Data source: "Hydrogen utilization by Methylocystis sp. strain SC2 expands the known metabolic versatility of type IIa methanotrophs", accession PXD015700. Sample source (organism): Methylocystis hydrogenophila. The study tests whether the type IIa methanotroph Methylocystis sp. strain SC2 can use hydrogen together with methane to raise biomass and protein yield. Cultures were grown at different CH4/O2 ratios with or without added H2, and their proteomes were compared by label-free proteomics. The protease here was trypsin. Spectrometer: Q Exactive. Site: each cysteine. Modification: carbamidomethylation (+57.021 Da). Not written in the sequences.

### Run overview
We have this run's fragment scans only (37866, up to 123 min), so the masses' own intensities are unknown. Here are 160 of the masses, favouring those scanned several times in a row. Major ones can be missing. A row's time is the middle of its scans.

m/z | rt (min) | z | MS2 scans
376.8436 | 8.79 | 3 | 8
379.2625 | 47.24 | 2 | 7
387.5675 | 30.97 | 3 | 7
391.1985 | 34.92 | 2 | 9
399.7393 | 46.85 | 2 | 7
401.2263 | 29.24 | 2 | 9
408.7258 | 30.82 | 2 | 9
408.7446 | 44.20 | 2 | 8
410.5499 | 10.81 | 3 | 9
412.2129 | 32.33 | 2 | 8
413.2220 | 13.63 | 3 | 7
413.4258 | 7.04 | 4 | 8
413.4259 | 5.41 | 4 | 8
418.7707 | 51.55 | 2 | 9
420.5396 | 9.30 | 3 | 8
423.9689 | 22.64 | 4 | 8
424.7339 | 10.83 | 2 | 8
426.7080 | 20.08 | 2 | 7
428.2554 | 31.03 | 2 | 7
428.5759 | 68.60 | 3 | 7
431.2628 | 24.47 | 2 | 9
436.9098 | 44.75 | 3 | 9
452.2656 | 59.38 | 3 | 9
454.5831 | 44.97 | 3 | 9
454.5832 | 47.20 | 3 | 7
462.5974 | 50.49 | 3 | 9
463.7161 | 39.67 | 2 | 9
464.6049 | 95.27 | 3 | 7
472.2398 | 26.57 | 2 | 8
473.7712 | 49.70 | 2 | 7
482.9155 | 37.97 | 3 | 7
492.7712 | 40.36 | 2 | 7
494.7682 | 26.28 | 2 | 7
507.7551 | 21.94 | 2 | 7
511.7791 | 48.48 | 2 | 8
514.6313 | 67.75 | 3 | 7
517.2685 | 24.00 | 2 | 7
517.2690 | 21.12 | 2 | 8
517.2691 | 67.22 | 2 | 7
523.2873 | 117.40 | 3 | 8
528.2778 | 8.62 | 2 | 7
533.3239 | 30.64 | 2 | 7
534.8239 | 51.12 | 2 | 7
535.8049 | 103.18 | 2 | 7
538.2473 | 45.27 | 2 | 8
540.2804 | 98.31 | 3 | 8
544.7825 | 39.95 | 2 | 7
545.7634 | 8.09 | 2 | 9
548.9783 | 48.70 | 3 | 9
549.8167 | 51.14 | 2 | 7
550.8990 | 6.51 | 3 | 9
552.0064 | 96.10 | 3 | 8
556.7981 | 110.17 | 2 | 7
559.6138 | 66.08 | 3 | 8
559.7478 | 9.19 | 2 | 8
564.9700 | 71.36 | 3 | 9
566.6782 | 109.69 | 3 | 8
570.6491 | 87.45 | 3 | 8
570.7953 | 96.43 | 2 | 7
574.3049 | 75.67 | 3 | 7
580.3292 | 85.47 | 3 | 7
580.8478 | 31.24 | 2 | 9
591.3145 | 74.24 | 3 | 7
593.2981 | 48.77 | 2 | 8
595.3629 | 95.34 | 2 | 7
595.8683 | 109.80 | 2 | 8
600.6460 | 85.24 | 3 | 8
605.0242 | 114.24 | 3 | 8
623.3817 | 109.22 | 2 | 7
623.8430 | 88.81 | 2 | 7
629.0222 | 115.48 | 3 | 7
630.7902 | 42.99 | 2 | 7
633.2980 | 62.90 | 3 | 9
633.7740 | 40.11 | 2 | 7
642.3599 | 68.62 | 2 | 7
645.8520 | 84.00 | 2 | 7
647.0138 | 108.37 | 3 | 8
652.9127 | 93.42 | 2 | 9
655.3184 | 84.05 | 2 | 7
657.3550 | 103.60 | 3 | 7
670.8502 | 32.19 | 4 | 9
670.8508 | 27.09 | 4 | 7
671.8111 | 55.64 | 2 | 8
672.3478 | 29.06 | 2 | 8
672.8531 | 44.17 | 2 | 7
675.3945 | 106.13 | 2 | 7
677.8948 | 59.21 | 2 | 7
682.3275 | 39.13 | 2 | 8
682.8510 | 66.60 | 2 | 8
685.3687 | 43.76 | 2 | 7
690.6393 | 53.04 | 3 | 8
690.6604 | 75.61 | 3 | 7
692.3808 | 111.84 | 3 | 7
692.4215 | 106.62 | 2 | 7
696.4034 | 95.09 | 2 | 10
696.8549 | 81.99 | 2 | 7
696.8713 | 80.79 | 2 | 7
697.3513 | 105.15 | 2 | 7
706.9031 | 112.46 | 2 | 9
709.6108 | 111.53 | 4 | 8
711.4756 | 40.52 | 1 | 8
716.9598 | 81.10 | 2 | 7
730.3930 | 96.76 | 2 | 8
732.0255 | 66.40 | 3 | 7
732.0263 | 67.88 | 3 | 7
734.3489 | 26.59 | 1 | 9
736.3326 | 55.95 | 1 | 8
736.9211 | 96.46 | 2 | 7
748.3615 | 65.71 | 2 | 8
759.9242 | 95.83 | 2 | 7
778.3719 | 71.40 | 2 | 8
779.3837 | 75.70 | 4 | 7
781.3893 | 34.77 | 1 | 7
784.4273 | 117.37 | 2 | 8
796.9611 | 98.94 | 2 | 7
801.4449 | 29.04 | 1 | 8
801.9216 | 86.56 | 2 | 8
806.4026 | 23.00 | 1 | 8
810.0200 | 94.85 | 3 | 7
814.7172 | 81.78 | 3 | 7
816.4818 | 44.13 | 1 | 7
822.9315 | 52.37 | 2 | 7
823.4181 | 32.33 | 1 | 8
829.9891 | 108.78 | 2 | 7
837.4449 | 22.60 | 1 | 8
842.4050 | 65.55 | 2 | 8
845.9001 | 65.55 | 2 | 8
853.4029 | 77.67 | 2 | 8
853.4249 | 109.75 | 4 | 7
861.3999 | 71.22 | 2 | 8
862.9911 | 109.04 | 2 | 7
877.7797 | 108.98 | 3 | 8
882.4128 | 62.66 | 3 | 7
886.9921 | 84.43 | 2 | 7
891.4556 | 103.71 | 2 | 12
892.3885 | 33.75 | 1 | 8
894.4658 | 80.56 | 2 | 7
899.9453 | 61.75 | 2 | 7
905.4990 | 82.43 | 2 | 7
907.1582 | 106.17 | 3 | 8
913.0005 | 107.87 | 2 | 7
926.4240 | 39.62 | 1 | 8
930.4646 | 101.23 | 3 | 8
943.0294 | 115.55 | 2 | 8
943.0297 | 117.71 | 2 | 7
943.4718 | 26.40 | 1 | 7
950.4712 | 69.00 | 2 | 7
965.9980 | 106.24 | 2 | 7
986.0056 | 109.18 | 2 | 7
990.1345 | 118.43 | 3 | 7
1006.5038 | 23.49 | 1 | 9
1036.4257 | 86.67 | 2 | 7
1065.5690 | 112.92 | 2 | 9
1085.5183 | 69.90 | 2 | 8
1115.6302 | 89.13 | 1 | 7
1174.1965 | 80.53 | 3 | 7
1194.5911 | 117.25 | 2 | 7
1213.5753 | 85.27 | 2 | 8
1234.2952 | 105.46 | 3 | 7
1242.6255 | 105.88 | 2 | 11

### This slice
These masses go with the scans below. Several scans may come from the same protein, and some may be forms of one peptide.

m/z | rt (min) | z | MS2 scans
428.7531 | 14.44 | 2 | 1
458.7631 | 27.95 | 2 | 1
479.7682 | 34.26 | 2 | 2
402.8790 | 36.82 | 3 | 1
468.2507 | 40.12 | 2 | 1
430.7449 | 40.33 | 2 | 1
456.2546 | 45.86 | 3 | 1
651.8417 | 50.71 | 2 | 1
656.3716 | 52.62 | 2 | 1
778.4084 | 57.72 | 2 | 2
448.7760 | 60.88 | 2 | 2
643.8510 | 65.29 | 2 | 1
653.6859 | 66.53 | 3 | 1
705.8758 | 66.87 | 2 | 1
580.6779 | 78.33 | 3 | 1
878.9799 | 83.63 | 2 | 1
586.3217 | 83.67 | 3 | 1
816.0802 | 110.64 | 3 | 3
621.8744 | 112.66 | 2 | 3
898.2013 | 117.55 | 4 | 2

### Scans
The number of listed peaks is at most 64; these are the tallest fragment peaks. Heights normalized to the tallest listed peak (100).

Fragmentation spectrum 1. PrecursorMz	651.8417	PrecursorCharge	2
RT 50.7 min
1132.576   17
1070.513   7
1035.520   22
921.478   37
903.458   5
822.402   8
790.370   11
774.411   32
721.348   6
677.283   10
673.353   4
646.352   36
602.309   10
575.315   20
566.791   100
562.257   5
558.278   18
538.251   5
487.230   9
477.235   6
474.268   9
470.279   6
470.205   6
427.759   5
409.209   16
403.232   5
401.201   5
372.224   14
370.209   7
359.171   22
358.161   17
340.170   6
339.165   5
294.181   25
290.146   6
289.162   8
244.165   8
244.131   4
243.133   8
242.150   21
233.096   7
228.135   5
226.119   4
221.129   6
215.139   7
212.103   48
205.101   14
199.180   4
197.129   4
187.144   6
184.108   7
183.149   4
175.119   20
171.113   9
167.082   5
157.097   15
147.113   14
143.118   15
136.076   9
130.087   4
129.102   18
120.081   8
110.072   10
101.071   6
Possible peptides: {"VAPNFQATAIDR": "99%"}
Identified fragments: Q immonium = 101.071 | F immonium = 120.081 | a2 = 143.118 | b2 = 171.113 | y1 = 175.119 | internal PN-CO = 184.108 | internal PN = 212.103 | internal ATA-H2O = 226.119 | internal ATA = 244.131 | y2 = 290.146 | internal PNF = 359.171 | internal TAID = 401.201 | y3 = 403.232 | y4 = 474.268 | internal PNFQ = 487.230 | y10++ = 566.791 | y5 = 575.315 | y11++ = 602.309 | y6 = 646.352 | y7 = 774.411 | y8 = 921.478 | y9 = 1035.520 | y10 = 1132.576

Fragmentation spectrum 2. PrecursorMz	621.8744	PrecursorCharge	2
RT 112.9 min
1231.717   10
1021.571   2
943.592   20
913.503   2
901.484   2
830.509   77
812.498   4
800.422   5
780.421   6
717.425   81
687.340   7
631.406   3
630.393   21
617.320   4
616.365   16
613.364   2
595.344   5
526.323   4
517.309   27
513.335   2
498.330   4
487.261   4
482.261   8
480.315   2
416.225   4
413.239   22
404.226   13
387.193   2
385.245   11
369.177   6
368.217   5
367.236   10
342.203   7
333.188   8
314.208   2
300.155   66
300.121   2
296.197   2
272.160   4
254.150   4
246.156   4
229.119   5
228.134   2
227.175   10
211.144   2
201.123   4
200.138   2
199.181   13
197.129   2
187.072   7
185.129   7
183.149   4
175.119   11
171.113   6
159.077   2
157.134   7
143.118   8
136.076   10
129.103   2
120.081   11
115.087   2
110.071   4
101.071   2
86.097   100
Possible peptides: {"ADLLLSIIASAR": "99%"}
Identified fragments: L/I immonium = 86.097 | a2 = 159.077 | y1 = 175.119 | b2 = 187.072 | internal LL-CO = 199.181 | internal LS = 201.123 | internal LL = 227.175 | internal DL = 229.119 | y2 = 246.156 | a3 = 272.160 | internal LLS-H2O = 296.197 | b3 = 300.155 | internal LLS = 314.208 | y3 = 333.188 | internal DLL = 342.203 | a4 = 385.245 | y4 = 404.226 | b4 = 413.239 | a5 = 498.330 | y5 = 517.309 | b5 = 526.323 | b6-H2O = 595.344 | y6 = 630.393 | y7 = 717.425 | y8-H2O = 812.498 | y8 = 830.509 | y9 = 943.592
Probably mixed in: ALLDAVPVGIIIAEAPSGR [z=3] - b2 = 185.129 | y4 = 416.225 | y5 = 487.261 | y7 = 687.340 | y8 = 800.422 | y9 = 913.503

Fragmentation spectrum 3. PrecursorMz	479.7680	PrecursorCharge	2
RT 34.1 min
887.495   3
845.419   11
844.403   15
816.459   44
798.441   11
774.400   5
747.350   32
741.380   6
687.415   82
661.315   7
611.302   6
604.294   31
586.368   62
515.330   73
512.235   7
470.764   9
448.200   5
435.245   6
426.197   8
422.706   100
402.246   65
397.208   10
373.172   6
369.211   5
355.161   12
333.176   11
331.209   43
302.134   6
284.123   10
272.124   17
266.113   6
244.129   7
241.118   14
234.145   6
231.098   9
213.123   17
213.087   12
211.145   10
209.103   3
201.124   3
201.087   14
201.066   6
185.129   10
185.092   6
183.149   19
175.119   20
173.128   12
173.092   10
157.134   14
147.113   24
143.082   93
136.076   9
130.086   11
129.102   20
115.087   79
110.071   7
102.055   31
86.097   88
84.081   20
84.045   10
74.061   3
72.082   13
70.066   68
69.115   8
Possible peptides: {"AAETALAGVR": "99%"}
Identified fragments: V immonium = 72.082 | T immonium = 74.061 | E-H2O immonium = 84.045 | L/I immonium = 86.097 | E immonium = 102.055 | a2 = 115.087 | b2 = 143.082 | internal AL-CO = 157.134 | internal TA = 173.092 | y1 = 175.119 | internal AL = 185.129 | internal AE = 201.087 | internal ET-H2O = 213.087 | internal ET = 231.098 | a3 = 244.129 | b3 = 272.124 | internal AET-H2O = 284.123 | internal AET = 302.134 | y3 = 331.209 | b4-H2O = 355.161 | b4 = 373.172 | y4 = 402.246 | b5-H2O = 426.197 | y9-H2O++ = 435.245 | precursor-H2O++ = 470.764 | y5 = 515.330 | y6 = 586.368 | y7 = 687.415 | y8-H2O = 798.441 | y8 = 816.459 | y9 = 887.495

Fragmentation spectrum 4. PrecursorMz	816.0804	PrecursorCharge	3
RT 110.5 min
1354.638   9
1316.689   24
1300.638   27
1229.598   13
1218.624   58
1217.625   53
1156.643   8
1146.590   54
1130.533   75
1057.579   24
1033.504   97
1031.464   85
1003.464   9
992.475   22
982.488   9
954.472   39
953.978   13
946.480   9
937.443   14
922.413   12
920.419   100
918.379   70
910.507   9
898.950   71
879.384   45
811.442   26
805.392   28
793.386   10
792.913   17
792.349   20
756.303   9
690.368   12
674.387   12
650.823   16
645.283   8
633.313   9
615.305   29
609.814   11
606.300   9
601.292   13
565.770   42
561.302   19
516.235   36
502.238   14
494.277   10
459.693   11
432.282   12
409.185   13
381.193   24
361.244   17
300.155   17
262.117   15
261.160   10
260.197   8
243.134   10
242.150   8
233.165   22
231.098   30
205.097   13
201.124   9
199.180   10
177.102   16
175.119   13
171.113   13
Possible peptides: {"KQDSADTGDIVVALIDDEEATLK": "99%"}
Identified fragments: internal VA = 171.113 | y2 = 260.197 | y3 = 361.244 | y4 = 432.282 | b9++ = 459.693 | b10++ = 516.235 | b11++ = 565.770 | b12-H2O++ = 606.300 | b12++ = 615.305 | b6 = 645.283 | b13++ = 650.823 | y6 = 690.368 | y7 = 805.392 | b9 = 918.379 | y8 = 920.419 | a10 = 1003.464 | b10 = 1031.464 | y9 = 1033.504 | b11 = 1130.533 | y10 = 1146.590 | y11 = 1217.625 | y11 isotope = 1218.624 | b12 = 1229.598 | b13 = 1300.638 | y12 = 1316.689

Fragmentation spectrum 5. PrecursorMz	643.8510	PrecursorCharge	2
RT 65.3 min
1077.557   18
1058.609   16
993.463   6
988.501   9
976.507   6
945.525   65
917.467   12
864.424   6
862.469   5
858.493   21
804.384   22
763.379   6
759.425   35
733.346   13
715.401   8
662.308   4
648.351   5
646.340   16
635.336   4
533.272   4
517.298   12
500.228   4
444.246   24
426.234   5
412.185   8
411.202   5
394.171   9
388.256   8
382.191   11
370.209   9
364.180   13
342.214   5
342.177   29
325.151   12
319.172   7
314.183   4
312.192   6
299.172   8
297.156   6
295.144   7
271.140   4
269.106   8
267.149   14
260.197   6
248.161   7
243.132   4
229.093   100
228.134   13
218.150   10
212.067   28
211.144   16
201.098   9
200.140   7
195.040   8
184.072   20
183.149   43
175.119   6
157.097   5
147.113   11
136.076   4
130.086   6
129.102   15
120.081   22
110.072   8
Possible peptides: {"NNISVLEEQLK": "99%"}
Identified fragments: y1-H2O = 129.102 | y1-NH3 = 130.086 | y1 = 147.113 | internal NI-CO = 200.140 | a2 = 201.098 | b2-NH3 = 212.067 | internal NI = 228.134 | b2 = 229.093 | internal LE = 243.132 | y2 = 260.197 | a3 = 314.183 | b3-NH3 = 325.151 | b3 = 342.177 | y3 = 388.256 | b4-H2O = 411.202 | b4-NH3 = 412.185 | y4 = 517.298 | precursor-NH3++ = 635.336 | y5 = 646.340 | y6 = 759.425 | y7 = 858.493 | y8 = 945.525 | y9 = 1058.609

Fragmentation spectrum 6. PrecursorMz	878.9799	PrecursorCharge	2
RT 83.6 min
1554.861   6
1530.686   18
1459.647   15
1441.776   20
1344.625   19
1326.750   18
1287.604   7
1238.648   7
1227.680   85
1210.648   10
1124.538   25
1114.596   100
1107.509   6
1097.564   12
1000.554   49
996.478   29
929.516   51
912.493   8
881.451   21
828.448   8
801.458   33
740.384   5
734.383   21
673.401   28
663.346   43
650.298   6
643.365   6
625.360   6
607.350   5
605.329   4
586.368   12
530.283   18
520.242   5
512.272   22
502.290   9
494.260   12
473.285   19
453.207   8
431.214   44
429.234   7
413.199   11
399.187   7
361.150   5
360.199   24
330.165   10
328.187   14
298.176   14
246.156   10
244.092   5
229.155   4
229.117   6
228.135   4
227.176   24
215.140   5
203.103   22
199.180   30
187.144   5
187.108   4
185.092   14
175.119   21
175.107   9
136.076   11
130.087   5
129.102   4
Possible peptides: {"TTLDVLNAQQSLLNAR": "99%"}
Identified fragments: a2 = 175.107 | y1 = 175.119 | b2-H2O = 185.092 | internal TL-CO = 187.144 | internal LL-CO = 199.180 | b2 = 203.103 | internal TL = 215.140 | internal LL = 227.176 | internal LN = 228.135 | internal LD = 229.117 | y2 = 246.156 | b3-H2O = 298.176 | internal LDV = 328.187 | internal TLD = 330.165 | y3 = 360.199 | b4-H2O = 413.199 | internal TLDV = 429.234 | b4 = 431.214 | y4 = 473.285 | a5 = 502.290 | b5-H2O = 512.272 | b5 = 530.283 | y5 = 586.368 | b6-H2O = 625.360 | b6 = 643.365 | y6 = 673.401 | b7-NH3 = 740.384 | y7 = 801.458 | b8 = 828.448 | y8-NH3 = 912.493 | y8 = 929.516 | y9 = 1000.554 | y10-NH3 = 1097.564 | y10 = 1114.596 | y11-NH3 = 1210.648 | y11 = 1227.680 | y12 = 1326.750 | y13 = 1441.776 | y14 = 1554.861

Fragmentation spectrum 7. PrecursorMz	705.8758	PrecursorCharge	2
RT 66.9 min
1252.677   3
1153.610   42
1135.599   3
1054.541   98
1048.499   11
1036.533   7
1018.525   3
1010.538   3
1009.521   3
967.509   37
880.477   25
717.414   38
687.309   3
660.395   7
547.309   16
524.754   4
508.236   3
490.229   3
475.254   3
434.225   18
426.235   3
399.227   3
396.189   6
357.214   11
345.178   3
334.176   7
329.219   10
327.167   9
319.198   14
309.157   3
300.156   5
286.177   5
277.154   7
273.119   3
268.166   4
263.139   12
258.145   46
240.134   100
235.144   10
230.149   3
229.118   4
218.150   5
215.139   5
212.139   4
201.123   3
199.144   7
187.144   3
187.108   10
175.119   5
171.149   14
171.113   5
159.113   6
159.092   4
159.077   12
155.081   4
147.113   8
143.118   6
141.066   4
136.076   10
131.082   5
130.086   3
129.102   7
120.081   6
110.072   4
Possible peptides: {"ASVVSSYGLLDTAK": "99%"}
Identified fragments: y1-H2O = 129.102 | y1-NH3 = 130.086 | a2 = 131.082 | Y immonium = 136.076 | b2-H2O = 141.066 | internal GL-CO = 143.118 | y1 = 147.113 | b2 = 159.077 | internal SV-CO = 159.113 | internal GL = 171.113 | internal VV-CO = 171.149 | internal SV = 187.108 | internal VV = 199.144 | y2-NH3 = 201.123 | y2 = 218.150 | internal LD = 229.118 | a3 = 230.149 | b3-H2O = 240.134 | b3 = 258.145 | internal SVV-H2O = 268.166 | internal SVV = 286.177 | y3 = 319.198 | a4 = 329.219 | internal YGL = 334.176 | b4 = 357.214 | internal GLLD = 399.227 | b5-H2O = 426.235 | y4 = 434.225 | y9-H2O++ = 475.254 | y5 = 547.309 | y6 = 660.395 | y7 = 717.414 | y8 = 880.477 | y9 = 967.509 | y10-H2O = 1036.533 | y10 = 1054.541 | y11-H2O = 1135.599 | y11 = 1153.610 | y12 = 1252.677

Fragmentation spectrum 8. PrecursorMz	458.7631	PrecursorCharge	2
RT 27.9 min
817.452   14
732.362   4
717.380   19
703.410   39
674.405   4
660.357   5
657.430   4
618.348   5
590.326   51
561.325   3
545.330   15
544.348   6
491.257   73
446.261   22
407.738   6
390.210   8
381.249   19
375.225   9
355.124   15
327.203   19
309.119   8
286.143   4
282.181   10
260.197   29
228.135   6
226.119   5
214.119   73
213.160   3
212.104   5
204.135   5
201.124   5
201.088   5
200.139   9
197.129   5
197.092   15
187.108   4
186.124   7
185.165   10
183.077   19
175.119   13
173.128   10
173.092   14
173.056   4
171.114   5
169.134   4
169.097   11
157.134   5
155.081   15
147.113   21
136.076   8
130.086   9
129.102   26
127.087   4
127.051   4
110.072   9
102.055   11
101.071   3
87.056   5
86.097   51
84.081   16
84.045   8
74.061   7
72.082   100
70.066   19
Possible peptides: {"VNLVTSQR": "99%"}
Identified fragments: V immonium = 72.082 | T immonium = 74.061 | Q-NH3 immonium = 84.045 | L/I immonium = 86.097 | N immonium = 87.056 | Q immonium = 101.071 | internal VT-CO = 173.128 | y1 = 175.119 | internal LV-CO = 185.165 | a2 = 186.124 | b2-NH3 = 197.092 | internal NL-CO = 200.139 | internal VT = 201.124 | internal LV = 213.160 | b2 = 214.119 | internal NL = 228.135 | b3 = 327.203 | y3 = 390.210 | y4 = 491.257 | y5 = 590.326 | y6 = 703.410 | y7 = 817.452

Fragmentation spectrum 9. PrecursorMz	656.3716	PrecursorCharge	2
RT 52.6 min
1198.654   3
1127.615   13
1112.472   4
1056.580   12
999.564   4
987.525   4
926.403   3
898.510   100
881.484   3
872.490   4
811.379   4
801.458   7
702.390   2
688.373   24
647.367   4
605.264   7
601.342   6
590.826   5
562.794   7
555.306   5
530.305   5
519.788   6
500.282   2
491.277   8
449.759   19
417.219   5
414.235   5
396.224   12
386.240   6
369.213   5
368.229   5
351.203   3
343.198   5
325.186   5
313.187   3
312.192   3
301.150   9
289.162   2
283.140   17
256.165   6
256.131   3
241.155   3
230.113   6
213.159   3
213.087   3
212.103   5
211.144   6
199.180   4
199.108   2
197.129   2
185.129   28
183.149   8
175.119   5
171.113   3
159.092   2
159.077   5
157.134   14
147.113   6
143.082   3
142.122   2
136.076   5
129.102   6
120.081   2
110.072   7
Possible peptides: {"IAAGTPISAIQNR": "99%"}
Identified fragments: internal AA = 143.082 | a2 = 157.134 | internal GT = 159.077 | internal TP-CO = 171.113 | y1 = 175.119 | internal PI-CO = 183.149 | b2 = 185.129 | internal TP = 199.108 | internal PI = 211.144 | internal AGT-H2O = 212.103 | internal AGT = 230.113 | internal GTP = 256.131 | b3 = 256.165 | y2 = 289.162 | internal AAGT = 301.150 | internal TPI = 312.192 | b4 = 313.187 | internal GTPI = 369.213 | a5 = 386.240 | b5-H2O = 396.224 | b5 = 414.235 | y3 = 417.219 | y8++ = 449.759 | y9-H2O++ = 491.277 | y9++ = 500.282 | y10-H2O++ = 519.788 | y4 = 530.305 | y11-H2O++ = 555.306 | y12-H2O++ = 590.826 | y5 = 601.342 | precursor-H2O++ = 647.367 | y6 = 688.373 | y7 = 801.458 | y8-NH3 = 881.484 | y8 = 898.510 | y9 = 999.564 | y10 = 1056.580 | y11 = 1127.615 | y12 = 1198.654

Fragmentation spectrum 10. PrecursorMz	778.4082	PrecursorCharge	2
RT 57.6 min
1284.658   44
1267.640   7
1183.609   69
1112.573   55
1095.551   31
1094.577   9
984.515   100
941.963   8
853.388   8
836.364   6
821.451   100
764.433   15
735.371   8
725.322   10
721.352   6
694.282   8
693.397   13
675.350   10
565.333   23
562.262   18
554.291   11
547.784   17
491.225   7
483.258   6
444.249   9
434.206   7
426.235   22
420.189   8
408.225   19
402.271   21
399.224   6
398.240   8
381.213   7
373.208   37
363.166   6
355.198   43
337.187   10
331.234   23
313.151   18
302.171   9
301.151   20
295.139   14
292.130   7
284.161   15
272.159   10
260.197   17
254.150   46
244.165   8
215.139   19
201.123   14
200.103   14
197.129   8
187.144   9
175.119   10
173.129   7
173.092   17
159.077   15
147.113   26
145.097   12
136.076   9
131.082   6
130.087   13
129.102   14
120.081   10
Possible peptides: {"ASITAQYGAQYAAIK": "99%"}
Identified fragments: y1-H2O = 129.102 | y1-NH3 = 130.087 | a2 = 131.082 | Y immonium = 136.076 | internal TA-CO = 145.097 | y1 = 147.113 | b2 = 159.077 | internal TA = 173.092 | internal SI-CO = 173.129 | internal IT-CO = 187.144 | internal IT-H2O = 197.129 | internal AQ = 200.103 | internal SI = 201.123 | internal IT = 215.139 | a3 = 244.165 | b3-H2O = 254.150 | y2 = 260.197 | b3 = 272.159 | internal SIT-H2O = 284.161 | internal QY = 292.130 | internal TAQ = 301.151 | internal SIT = 302.171 | y3 = 331.234 | b4-H2O = 355.198 | internal AQY = 363.166 | b4 = 373.208 | y4 = 402.271 | internal AQYG = 420.189 | b5-H2O = 426.235 | internal AQYA = 434.206 | b5 = 444.249 | b6-H2O = 554.291 | y5 = 565.333 | y6 = 693.397 | b7 = 735.371 | y7 = 764.433 | y8 = 821.451 | y9 = 984.515 | y10-NH3 = 1095.551 | y10 = 1112.573 | y11 = 1183.609 | y12-NH3 = 1267.640 | y12 = 1284.658

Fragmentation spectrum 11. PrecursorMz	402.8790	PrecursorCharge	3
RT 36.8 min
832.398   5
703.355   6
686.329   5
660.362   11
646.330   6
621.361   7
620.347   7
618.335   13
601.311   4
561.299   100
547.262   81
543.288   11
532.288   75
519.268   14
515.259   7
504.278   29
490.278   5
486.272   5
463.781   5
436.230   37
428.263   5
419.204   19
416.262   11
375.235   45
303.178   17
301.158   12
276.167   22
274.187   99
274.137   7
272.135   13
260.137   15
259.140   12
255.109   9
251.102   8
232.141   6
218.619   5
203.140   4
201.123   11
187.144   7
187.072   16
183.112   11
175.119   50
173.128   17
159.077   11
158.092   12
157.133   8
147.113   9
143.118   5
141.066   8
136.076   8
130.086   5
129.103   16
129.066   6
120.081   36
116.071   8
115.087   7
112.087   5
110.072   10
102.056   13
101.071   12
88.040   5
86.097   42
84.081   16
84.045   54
Possible peptides: {"DRFQVGEVTR": "99%"}
Identified fragments: E-H2O immonium = 84.045 | a1 = 88.040 | Q immonium = 101.071 | E immonium = 102.056 | R-NH3 immonium = 112.087 | F immonium = 120.081 | y1-NH3 = 158.092 | internal GE-CO = 159.077 | internal VT-CO = 173.128 | y1 = 175.119 | internal VT-H2O = 183.112 | internal GE = 187.072 | internal VT = 201.123 | b2-NH3 = 255.109 | y2-NH3 = 259.140 | b2 = 272.135 | b4++ = 274.137 | y2 = 276.167 | y3 = 375.235 | b3 = 419.204 | y4-H2O = 486.272 | y4 = 504.278 | a4 = 519.268 | y5-H2O = 543.288 | b4 = 547.262 | y5 = 561.299 | a5 = 618.335 | b5 = 646.330 | y6 = 660.362 | b6-NH3 = 686.329 | b6 = 703.355 | b7 = 832.398

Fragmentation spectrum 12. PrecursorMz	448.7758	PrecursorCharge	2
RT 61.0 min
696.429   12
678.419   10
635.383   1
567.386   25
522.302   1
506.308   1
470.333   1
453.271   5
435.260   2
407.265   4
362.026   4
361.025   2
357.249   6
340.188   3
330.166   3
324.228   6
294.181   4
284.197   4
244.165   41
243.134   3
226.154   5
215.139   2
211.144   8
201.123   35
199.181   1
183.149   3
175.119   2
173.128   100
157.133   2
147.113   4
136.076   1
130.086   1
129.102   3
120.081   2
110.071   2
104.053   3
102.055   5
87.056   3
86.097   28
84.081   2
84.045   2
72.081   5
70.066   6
Possible peptides: {"SLEPLLPK": "99%"}
Identified fragments: P immonium = 70.066 | E-H2O immonium = 84.045 | K-NH3 immonium = 84.081 | L/I immonium = 86.097 | E immonium = 102.055 | y1-H2O = 129.102 | y1-NH3 = 130.086 | y1 = 147.113 | a2 = 173.128 | internal PL-CO = 183.149 | b2 = 201.123 | internal PL = 211.144 | internal LE-CO = 215.139 | y2-H2O = 226.154 | internal LE = 243.134 | y2 = 244.165 | y5++ = 284.197 | internal PLL = 324.228 | b3 = 330.166 | internal LEP = 340.188 | y3 = 357.249 | internal LEPL = 453.271 | y4 = 470.333 | y5 = 567.386 | y6-H2O = 678.419 | y6 = 696.429

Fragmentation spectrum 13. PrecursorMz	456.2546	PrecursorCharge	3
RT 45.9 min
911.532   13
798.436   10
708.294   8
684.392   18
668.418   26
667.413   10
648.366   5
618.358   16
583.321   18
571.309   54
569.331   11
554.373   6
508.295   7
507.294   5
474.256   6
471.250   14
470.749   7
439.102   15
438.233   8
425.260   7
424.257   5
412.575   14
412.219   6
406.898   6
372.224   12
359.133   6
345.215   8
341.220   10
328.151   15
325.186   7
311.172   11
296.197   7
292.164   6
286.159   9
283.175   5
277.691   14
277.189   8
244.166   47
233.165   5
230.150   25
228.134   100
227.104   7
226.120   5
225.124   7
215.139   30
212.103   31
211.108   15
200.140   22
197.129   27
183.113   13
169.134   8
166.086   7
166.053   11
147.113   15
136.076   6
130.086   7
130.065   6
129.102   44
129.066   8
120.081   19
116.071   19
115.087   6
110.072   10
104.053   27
Possible peptides: {"MPNISLKPNPQK": "90%"}
Identified fragments: M immonium = 104.053 | y1-H2O = 129.102 | y1-NH3 = 130.086 | y1 = 147.113 | y5++ = 292.164 | y3 = 372.224 | y11+++ = 412.575 | y5 = 583.321 | y11++ = 618.358 | y8 = 911.532

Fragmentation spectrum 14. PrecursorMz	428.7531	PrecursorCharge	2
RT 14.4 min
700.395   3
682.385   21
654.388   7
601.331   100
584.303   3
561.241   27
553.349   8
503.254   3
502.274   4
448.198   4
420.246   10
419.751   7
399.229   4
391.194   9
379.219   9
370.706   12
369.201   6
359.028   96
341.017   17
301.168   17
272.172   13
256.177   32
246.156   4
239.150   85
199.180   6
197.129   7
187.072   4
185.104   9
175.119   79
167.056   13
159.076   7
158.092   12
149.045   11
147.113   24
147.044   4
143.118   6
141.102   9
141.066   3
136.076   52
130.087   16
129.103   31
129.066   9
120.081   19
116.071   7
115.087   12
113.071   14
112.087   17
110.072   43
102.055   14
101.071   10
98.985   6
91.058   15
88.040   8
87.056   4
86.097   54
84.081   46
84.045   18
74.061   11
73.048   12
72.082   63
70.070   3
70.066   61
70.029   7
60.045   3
Possible peptides: {"VRPLSER": "95%"}
Identified fragments: S immonium = 60.045 | P immonium = 70.066 | V immonium = 72.082 | E-H2O immonium = 84.045 | L/I immonium = 86.097 | E immonium = 102.055 | R-NH3 immonium = 112.087 | y1-NH3 = 158.092 | y1 = 175.119 | b2-NH3 = 239.150 | b2 = 256.177 | y5++ = 301.168 | y6-NH3++ = 370.706 | y6++ = 379.219 | y3 = 391.194 | precursor-H2O++ = 419.751 | b5 = 553.349 | y5-NH3 = 584.303 | y5 = 601.331 | b6 = 682.385

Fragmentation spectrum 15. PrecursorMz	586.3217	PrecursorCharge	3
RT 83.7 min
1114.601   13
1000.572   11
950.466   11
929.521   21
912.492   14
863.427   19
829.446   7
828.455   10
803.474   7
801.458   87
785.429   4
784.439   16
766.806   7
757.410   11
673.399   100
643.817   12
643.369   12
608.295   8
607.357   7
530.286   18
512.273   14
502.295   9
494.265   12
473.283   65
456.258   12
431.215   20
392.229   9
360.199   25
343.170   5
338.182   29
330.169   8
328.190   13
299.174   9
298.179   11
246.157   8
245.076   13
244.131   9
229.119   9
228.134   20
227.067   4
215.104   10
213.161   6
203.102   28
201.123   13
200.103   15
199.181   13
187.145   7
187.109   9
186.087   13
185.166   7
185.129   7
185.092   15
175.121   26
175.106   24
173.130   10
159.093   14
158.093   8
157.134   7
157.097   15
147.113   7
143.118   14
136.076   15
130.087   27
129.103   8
The same neutral mass as scan 6, in a different charge state and at about the same time. The peaks in common include scan 6's y2, y3, y4, y6, y7, y8, y9 and y10.
Possible peptides: {"TTLDVLNAQQSLLNAR": "99%"}
Identified fragments: y1-NH3 = 158.093 | internal SL-CO = 173.130 | a2 = 175.106 | y1 = 175.121 | b2-H2O = 185.092 | internal VL-CO = 185.166 | internal NA = 186.087 | internal DV-CO = 187.109 | internal AQ = 200.103 | internal SL = 201.123 | b2 = 203.102 | internal VL = 213.161 | internal DV = 215.104 | internal LN = 228.134 | internal LD = 229.119 | y2 = 246.157 | b3-H2O = 298.179 | internal LNA = 299.174 | internal LDV = 328.190 | internal TLD = 330.169 | y3-NH3 = 343.170 | y3 = 360.199 | y7-H2O++ = 392.229 | b4 = 431.215 | y4-NH3 = 456.258 | y4 = 473.283 | b5-H2O = 512.273 | b5 = 530.286 | b6 = 643.369 | y6 = 673.399 | b7 = 757.410 | y7-NH3 = 784.439 | y7 = 801.458 | b8 = 828.455 | y8-NH3 = 912.492 | y8 = 929.521 | y9 = 1000.572 | y10 = 1114.601

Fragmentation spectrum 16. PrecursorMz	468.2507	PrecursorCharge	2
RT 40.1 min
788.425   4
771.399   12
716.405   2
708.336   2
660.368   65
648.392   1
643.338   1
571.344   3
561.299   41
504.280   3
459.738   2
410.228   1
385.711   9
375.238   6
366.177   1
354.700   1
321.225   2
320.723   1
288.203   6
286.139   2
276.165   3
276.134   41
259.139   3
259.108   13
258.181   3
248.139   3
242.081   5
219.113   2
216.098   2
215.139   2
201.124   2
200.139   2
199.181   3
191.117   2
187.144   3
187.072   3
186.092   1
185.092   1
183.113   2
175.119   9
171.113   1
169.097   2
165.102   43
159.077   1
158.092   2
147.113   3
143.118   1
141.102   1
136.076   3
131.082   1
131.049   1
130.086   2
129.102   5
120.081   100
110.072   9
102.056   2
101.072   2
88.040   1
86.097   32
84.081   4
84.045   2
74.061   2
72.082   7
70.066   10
Compared with scan 11, the neutral mass is about 271.13 Da lighter. Shared peaks include that scan's y1, y2, y3, y4, y5 and y6. Shifted by that mass: scan 11's b4 to 276.134 (b2 here).
Possible peptides: {"FQVGEVTR": "99%"}
Identified fragments: V immonium = 72.082 | T immonium = 74.061 | E-H2O immonium = 84.045 | Q immonium = 101.072 | E immonium = 102.056 | F immonium = 120.081 | y1-NH3 = 158.092 | internal GE-CO = 159.077 | y1 = 175.119 | internal VT-H2O = 183.113 | internal GE = 187.072 | internal VT = 201.124 | a2 = 248.139 | b2-NH3 = 259.108 | y2-NH3 = 259.139 | b2 = 276.134 | y2 = 276.165 | internal VGE = 286.139 | y3 = 375.238 | y7-H2O++ = 385.711 | precursor-NH3++ = 459.738 | y4 = 504.280 | y5 = 561.299 | y6-NH3 = 643.338 | y6 = 660.368 | y7-NH3 = 771.399 | y7 = 788.425

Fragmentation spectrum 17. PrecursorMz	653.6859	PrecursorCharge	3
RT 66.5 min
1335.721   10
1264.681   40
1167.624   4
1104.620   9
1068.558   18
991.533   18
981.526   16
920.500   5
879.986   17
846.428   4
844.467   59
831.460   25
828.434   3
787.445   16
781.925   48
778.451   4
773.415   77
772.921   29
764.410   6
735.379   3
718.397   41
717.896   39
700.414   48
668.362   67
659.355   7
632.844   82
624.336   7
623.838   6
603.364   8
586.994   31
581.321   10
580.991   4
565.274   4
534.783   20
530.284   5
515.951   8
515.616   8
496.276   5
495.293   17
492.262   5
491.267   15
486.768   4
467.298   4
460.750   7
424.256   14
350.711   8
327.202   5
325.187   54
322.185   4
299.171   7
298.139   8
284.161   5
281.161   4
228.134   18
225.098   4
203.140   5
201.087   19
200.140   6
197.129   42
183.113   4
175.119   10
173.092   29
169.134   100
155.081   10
Possible peptides: {"AEPVQVAPVSHGSPPALFR": "99%"}
Identified fragments: internal PV-CO = 169.134 | a2 = 173.092 | y1 = 175.119 | internal PV = 197.129 | internal VQ-CO = 200.140 | b2 = 201.087 | internal SH = 225.098 | internal VQ = 228.134 | internal PVS = 284.161 | b3 = 298.139 | internal QVA = 299.171 | y2 = 322.185 | internal PVQ = 325.187 | internal VQV = 327.202 | y6++ = 350.711 | internal PVQV = 424.256 | y9++ = 491.267 | internal PVQVA = 495.293 | y10++ = 534.783 | internal PVSHGS = 565.274 | y17+++ = 586.994 | y5 = 603.364 | y12-H2O++ = 623.838 | b6 = 624.336 | y12++ = 632.844 | y13-H2O++ = 659.355 | y13++ = 668.362 | y6 = 700.414 | y14++ = 717.896 | y14++ isotope = 718.397 | y15-H2O++ = 772.921 | y15-NH3++ = 773.415 | y15++ = 781.925 | y7 = 787.445 | y16++ = 831.460 | y8 = 844.467 | y17++ = 879.986 | y9 = 981.526 | y10 = 1068.558 | y11 = 1167.624 | y12 = 1264.681 | y13 = 1335.721

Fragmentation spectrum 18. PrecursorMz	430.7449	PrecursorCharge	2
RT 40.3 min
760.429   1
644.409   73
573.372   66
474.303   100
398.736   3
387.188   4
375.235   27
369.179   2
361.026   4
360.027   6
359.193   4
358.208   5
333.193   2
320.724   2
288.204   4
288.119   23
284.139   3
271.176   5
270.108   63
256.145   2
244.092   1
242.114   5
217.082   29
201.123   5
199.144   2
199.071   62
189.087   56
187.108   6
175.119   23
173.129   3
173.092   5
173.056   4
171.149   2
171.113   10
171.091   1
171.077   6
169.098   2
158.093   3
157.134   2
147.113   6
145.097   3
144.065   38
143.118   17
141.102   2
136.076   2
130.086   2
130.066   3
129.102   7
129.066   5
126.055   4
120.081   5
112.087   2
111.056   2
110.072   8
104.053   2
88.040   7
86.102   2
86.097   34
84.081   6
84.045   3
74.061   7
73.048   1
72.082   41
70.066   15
Possible peptides: {"DTAVVSLR": "99%"}
Identified fragments: V immonium = 72.082 | T immonium = 74.061 | L/I immonium = 86.097 | a1 = 88.040 | R-NH3 immonium = 112.087 | internal AV-CO = 143.118 | internal TA-CO = 145.097 | y1-NH3 = 158.093 | internal VS-H2O = 169.098 | internal AV = 171.113 | internal VV-CO = 171.149 | internal TA = 173.092 | internal SL-CO = 173.129 | y1 = 175.119 | internal VS = 187.108 | a2 = 189.087 | b2-H2O = 199.071 | internal VV = 199.144 | internal SL = 201.123 | b2 = 217.082 | b3-H2O = 270.108 | y2-NH3 = 271.176 | b3 = 288.119 | y2 = 288.204 | y3-NH3 = 358.208 | a4 = 359.193 | b4-H2O = 369.179 | y3 = 375.235 | b4 = 387.188 | y4 = 474.303 | y5 = 573.372 | y6 = 644.409

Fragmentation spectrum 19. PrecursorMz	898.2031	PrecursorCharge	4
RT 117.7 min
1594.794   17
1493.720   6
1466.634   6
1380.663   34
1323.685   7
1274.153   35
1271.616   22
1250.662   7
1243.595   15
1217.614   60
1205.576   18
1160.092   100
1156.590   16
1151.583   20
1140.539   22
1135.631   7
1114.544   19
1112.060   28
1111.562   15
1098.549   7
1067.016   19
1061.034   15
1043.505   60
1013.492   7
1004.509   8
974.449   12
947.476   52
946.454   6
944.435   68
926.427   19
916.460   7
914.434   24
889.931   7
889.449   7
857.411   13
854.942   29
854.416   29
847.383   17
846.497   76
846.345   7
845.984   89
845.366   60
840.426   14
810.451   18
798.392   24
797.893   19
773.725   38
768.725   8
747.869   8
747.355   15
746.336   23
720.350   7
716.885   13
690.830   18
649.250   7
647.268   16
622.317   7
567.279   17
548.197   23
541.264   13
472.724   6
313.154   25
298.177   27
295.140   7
Possible peptides: {"PVTPGDYDVVIDPTNLWLTIHETVGHSTELDR": "99%"}
Identified fragments: internal PTN-H2O = 295.140 | b3 = 298.177 | internal PTN = 313.154 | internal PGDYD = 548.197 | b6 = 567.279 | internal PGDYDV = 647.268 | y12++ = 690.830 | y6 = 720.350 | y20+++ = 773.725 | y14++ = 797.893 | y14++ isotope = 798.392 | b8 = 845.366 | y7 = 857.411 | y8 = 914.434 | b9-H2O = 926.427 | b9 = 944.435 | y16++ = 947.476 | y9 = 1013.492 | b10 = 1043.505 | y18++ = 1061.034 | y19++ = 1111.562 | y19++ isotope = 1112.060 | y10 = 1114.544 | y20-NH3++ = 1151.583 | b11 = 1156.590 | y20++ = 1160.092 | y21++ = 1217.614 | y11 = 1243.595 | b12 = 1271.616 | y22++ = 1274.153 | y23++ = 1323.685 | y12 = 1380.663 | y13 = 1493.720 | y14 = 1594.794

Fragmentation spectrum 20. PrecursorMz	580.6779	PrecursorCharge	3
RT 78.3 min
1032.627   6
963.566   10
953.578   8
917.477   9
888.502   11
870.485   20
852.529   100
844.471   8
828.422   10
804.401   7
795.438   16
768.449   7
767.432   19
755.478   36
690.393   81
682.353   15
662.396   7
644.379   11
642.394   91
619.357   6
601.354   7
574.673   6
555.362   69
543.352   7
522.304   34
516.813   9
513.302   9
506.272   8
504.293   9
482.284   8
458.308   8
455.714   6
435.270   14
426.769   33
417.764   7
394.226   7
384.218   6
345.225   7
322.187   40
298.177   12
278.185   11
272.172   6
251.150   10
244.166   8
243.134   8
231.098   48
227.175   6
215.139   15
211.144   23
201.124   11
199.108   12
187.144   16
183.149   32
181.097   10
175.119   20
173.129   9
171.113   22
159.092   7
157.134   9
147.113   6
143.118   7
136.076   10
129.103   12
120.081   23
Possible peptides: {"LAHLSPAPTPLSPIGLR": "99%"}
Identified fragments: internal IG-CO = 143.118 | a2 = 157.134 | internal IG = 171.113 | internal LS-CO = 173.129 | y1 = 175.119 | internal PT-H2O = 181.097 | internal PL-CO = 183.149 | internal PT = 199.108 | internal LS = 201.124 | internal PL = 211.144 | internal HL = 251.150 | y5++ = 278.185 | internal LSP = 298.177 | b3 = 322.187 | y3 = 345.225 | b8++ = 394.226 | y8-H2O++ = 417.764 | y8++ = 426.769 | b4 = 435.270 | y4 = 458.308 | b5-H2O = 504.293 | y10-H2O++ = 516.813 | b5 = 522.304 | y5 = 555.362 | precursor-H2O+++ = 574.673 | b6 = 619.357 | y6 = 642.394 | y13-H2O++ = 644.379 | a7 = 662.396 | b7 = 690.393 | y7 = 755.478 | y8 = 852.529 | b9-H2O = 870.485 | b9 = 888.502 | y9 = 953.578 | y10-H2O = 1032.627

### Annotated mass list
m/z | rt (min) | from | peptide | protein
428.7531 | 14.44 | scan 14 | VRPLSER | lexA
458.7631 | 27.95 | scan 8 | VNLVTSQR | TolC family outer membrane protein (A0ABX6ECQ0)
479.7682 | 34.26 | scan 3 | AAETALAGVR | TolC family outer membrane protein (A0ABX6ECQ0)
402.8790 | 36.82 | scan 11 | DRFQVGEVTR | TolC family outer membrane protein (A0ABX6ECQ0)
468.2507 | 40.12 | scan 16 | FQVGEVTR | TolC family outer membrane protein (A0ABX6ECQ0)
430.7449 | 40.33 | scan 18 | DTAVVSLR | TolC family outer membrane protein (A0ABX6ECQ0)
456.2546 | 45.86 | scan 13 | MPNISLKPNPQK | TldD/PmbA family protein (A0A3G8M3W2)
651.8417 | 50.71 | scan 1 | VAPNFQATAIDR | TldD/PmbA family protein (A0A3G8M3W2)
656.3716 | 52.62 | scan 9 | IAAGTPISAIQNR | lexA
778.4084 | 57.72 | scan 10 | ASITAQYGAQYAAIK | TolC family outer membrane protein (A0ABX6ECQ0)
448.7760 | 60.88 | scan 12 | SLEPLLPK | TolC family outer membrane protein (A0ABX6ECQ0)
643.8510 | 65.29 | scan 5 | NNISVLEEQLK | TolC family outer membrane protein (A0ABX6ECQ0)
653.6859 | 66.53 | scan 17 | AEPVQVAPVSHGSPPALFR | TldD/PmbA family protein (A0A3G8M3W2)
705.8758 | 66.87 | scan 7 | ASVVSSYGLLDTAK | TolC family outer membrane protein (A0ABX6ECQ0)
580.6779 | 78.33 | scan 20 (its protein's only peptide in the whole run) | LAHLSPAPTPLSPIGLR | RsmB/NOP family class I SAM-dependent RNA methyltransferase (A0A3G8MCK4) (rests on one peptide)
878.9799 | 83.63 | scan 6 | TTLDVLNAQQSLLNAR | TolC family outer membrane protein (A0ABX6ECQ0)
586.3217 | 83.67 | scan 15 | TTLDVLNAQQSLLNAR | TolC family outer membrane protein (A0ABX6ECQ0)
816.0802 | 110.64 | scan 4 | KQDSADTGDIVVALIDDEEATLK | lexA
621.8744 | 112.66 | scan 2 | ADLLLSIIASAR | TldD/PmbA family protein (A0A3G8M3W2)
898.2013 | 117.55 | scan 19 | PVTPGDYDVVIDPTNLWLTIHETVGHSTELDR | TldD/PmbA family protein (A0A3G8M3W2)

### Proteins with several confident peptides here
- Scans 1, 2, 13, 17 and 19: 5 peptides of TldD/PmbA family protein (EHO51_03080, A0A3G8M3W2, Methylocystis rosea). These scans cover residues 151-162, 197-208, 254-285, 386-397 and 483-501 of its 512 residues.
- Scans 3, 5, 6, 7, 8, 10, 11, 12, 15, 16 and 18: 10 peptides of TolC family outer membrane protein (F7D13_00015, A0ABX6ECQ0, Methylocystis rosea). These scans cover residues 80-94, 179-186, 188-198, 202-211, 258-265, 373-386, 398-407 and 416-439 of its 489 residues.
- Scans 4, 9 and 14: 3 peptides of LexA repressor (lexA, A0ABX6ENY9, Methylocystis rosea). These scans cover residues 97-103, 120-132 and 173-195 of its 236 residues.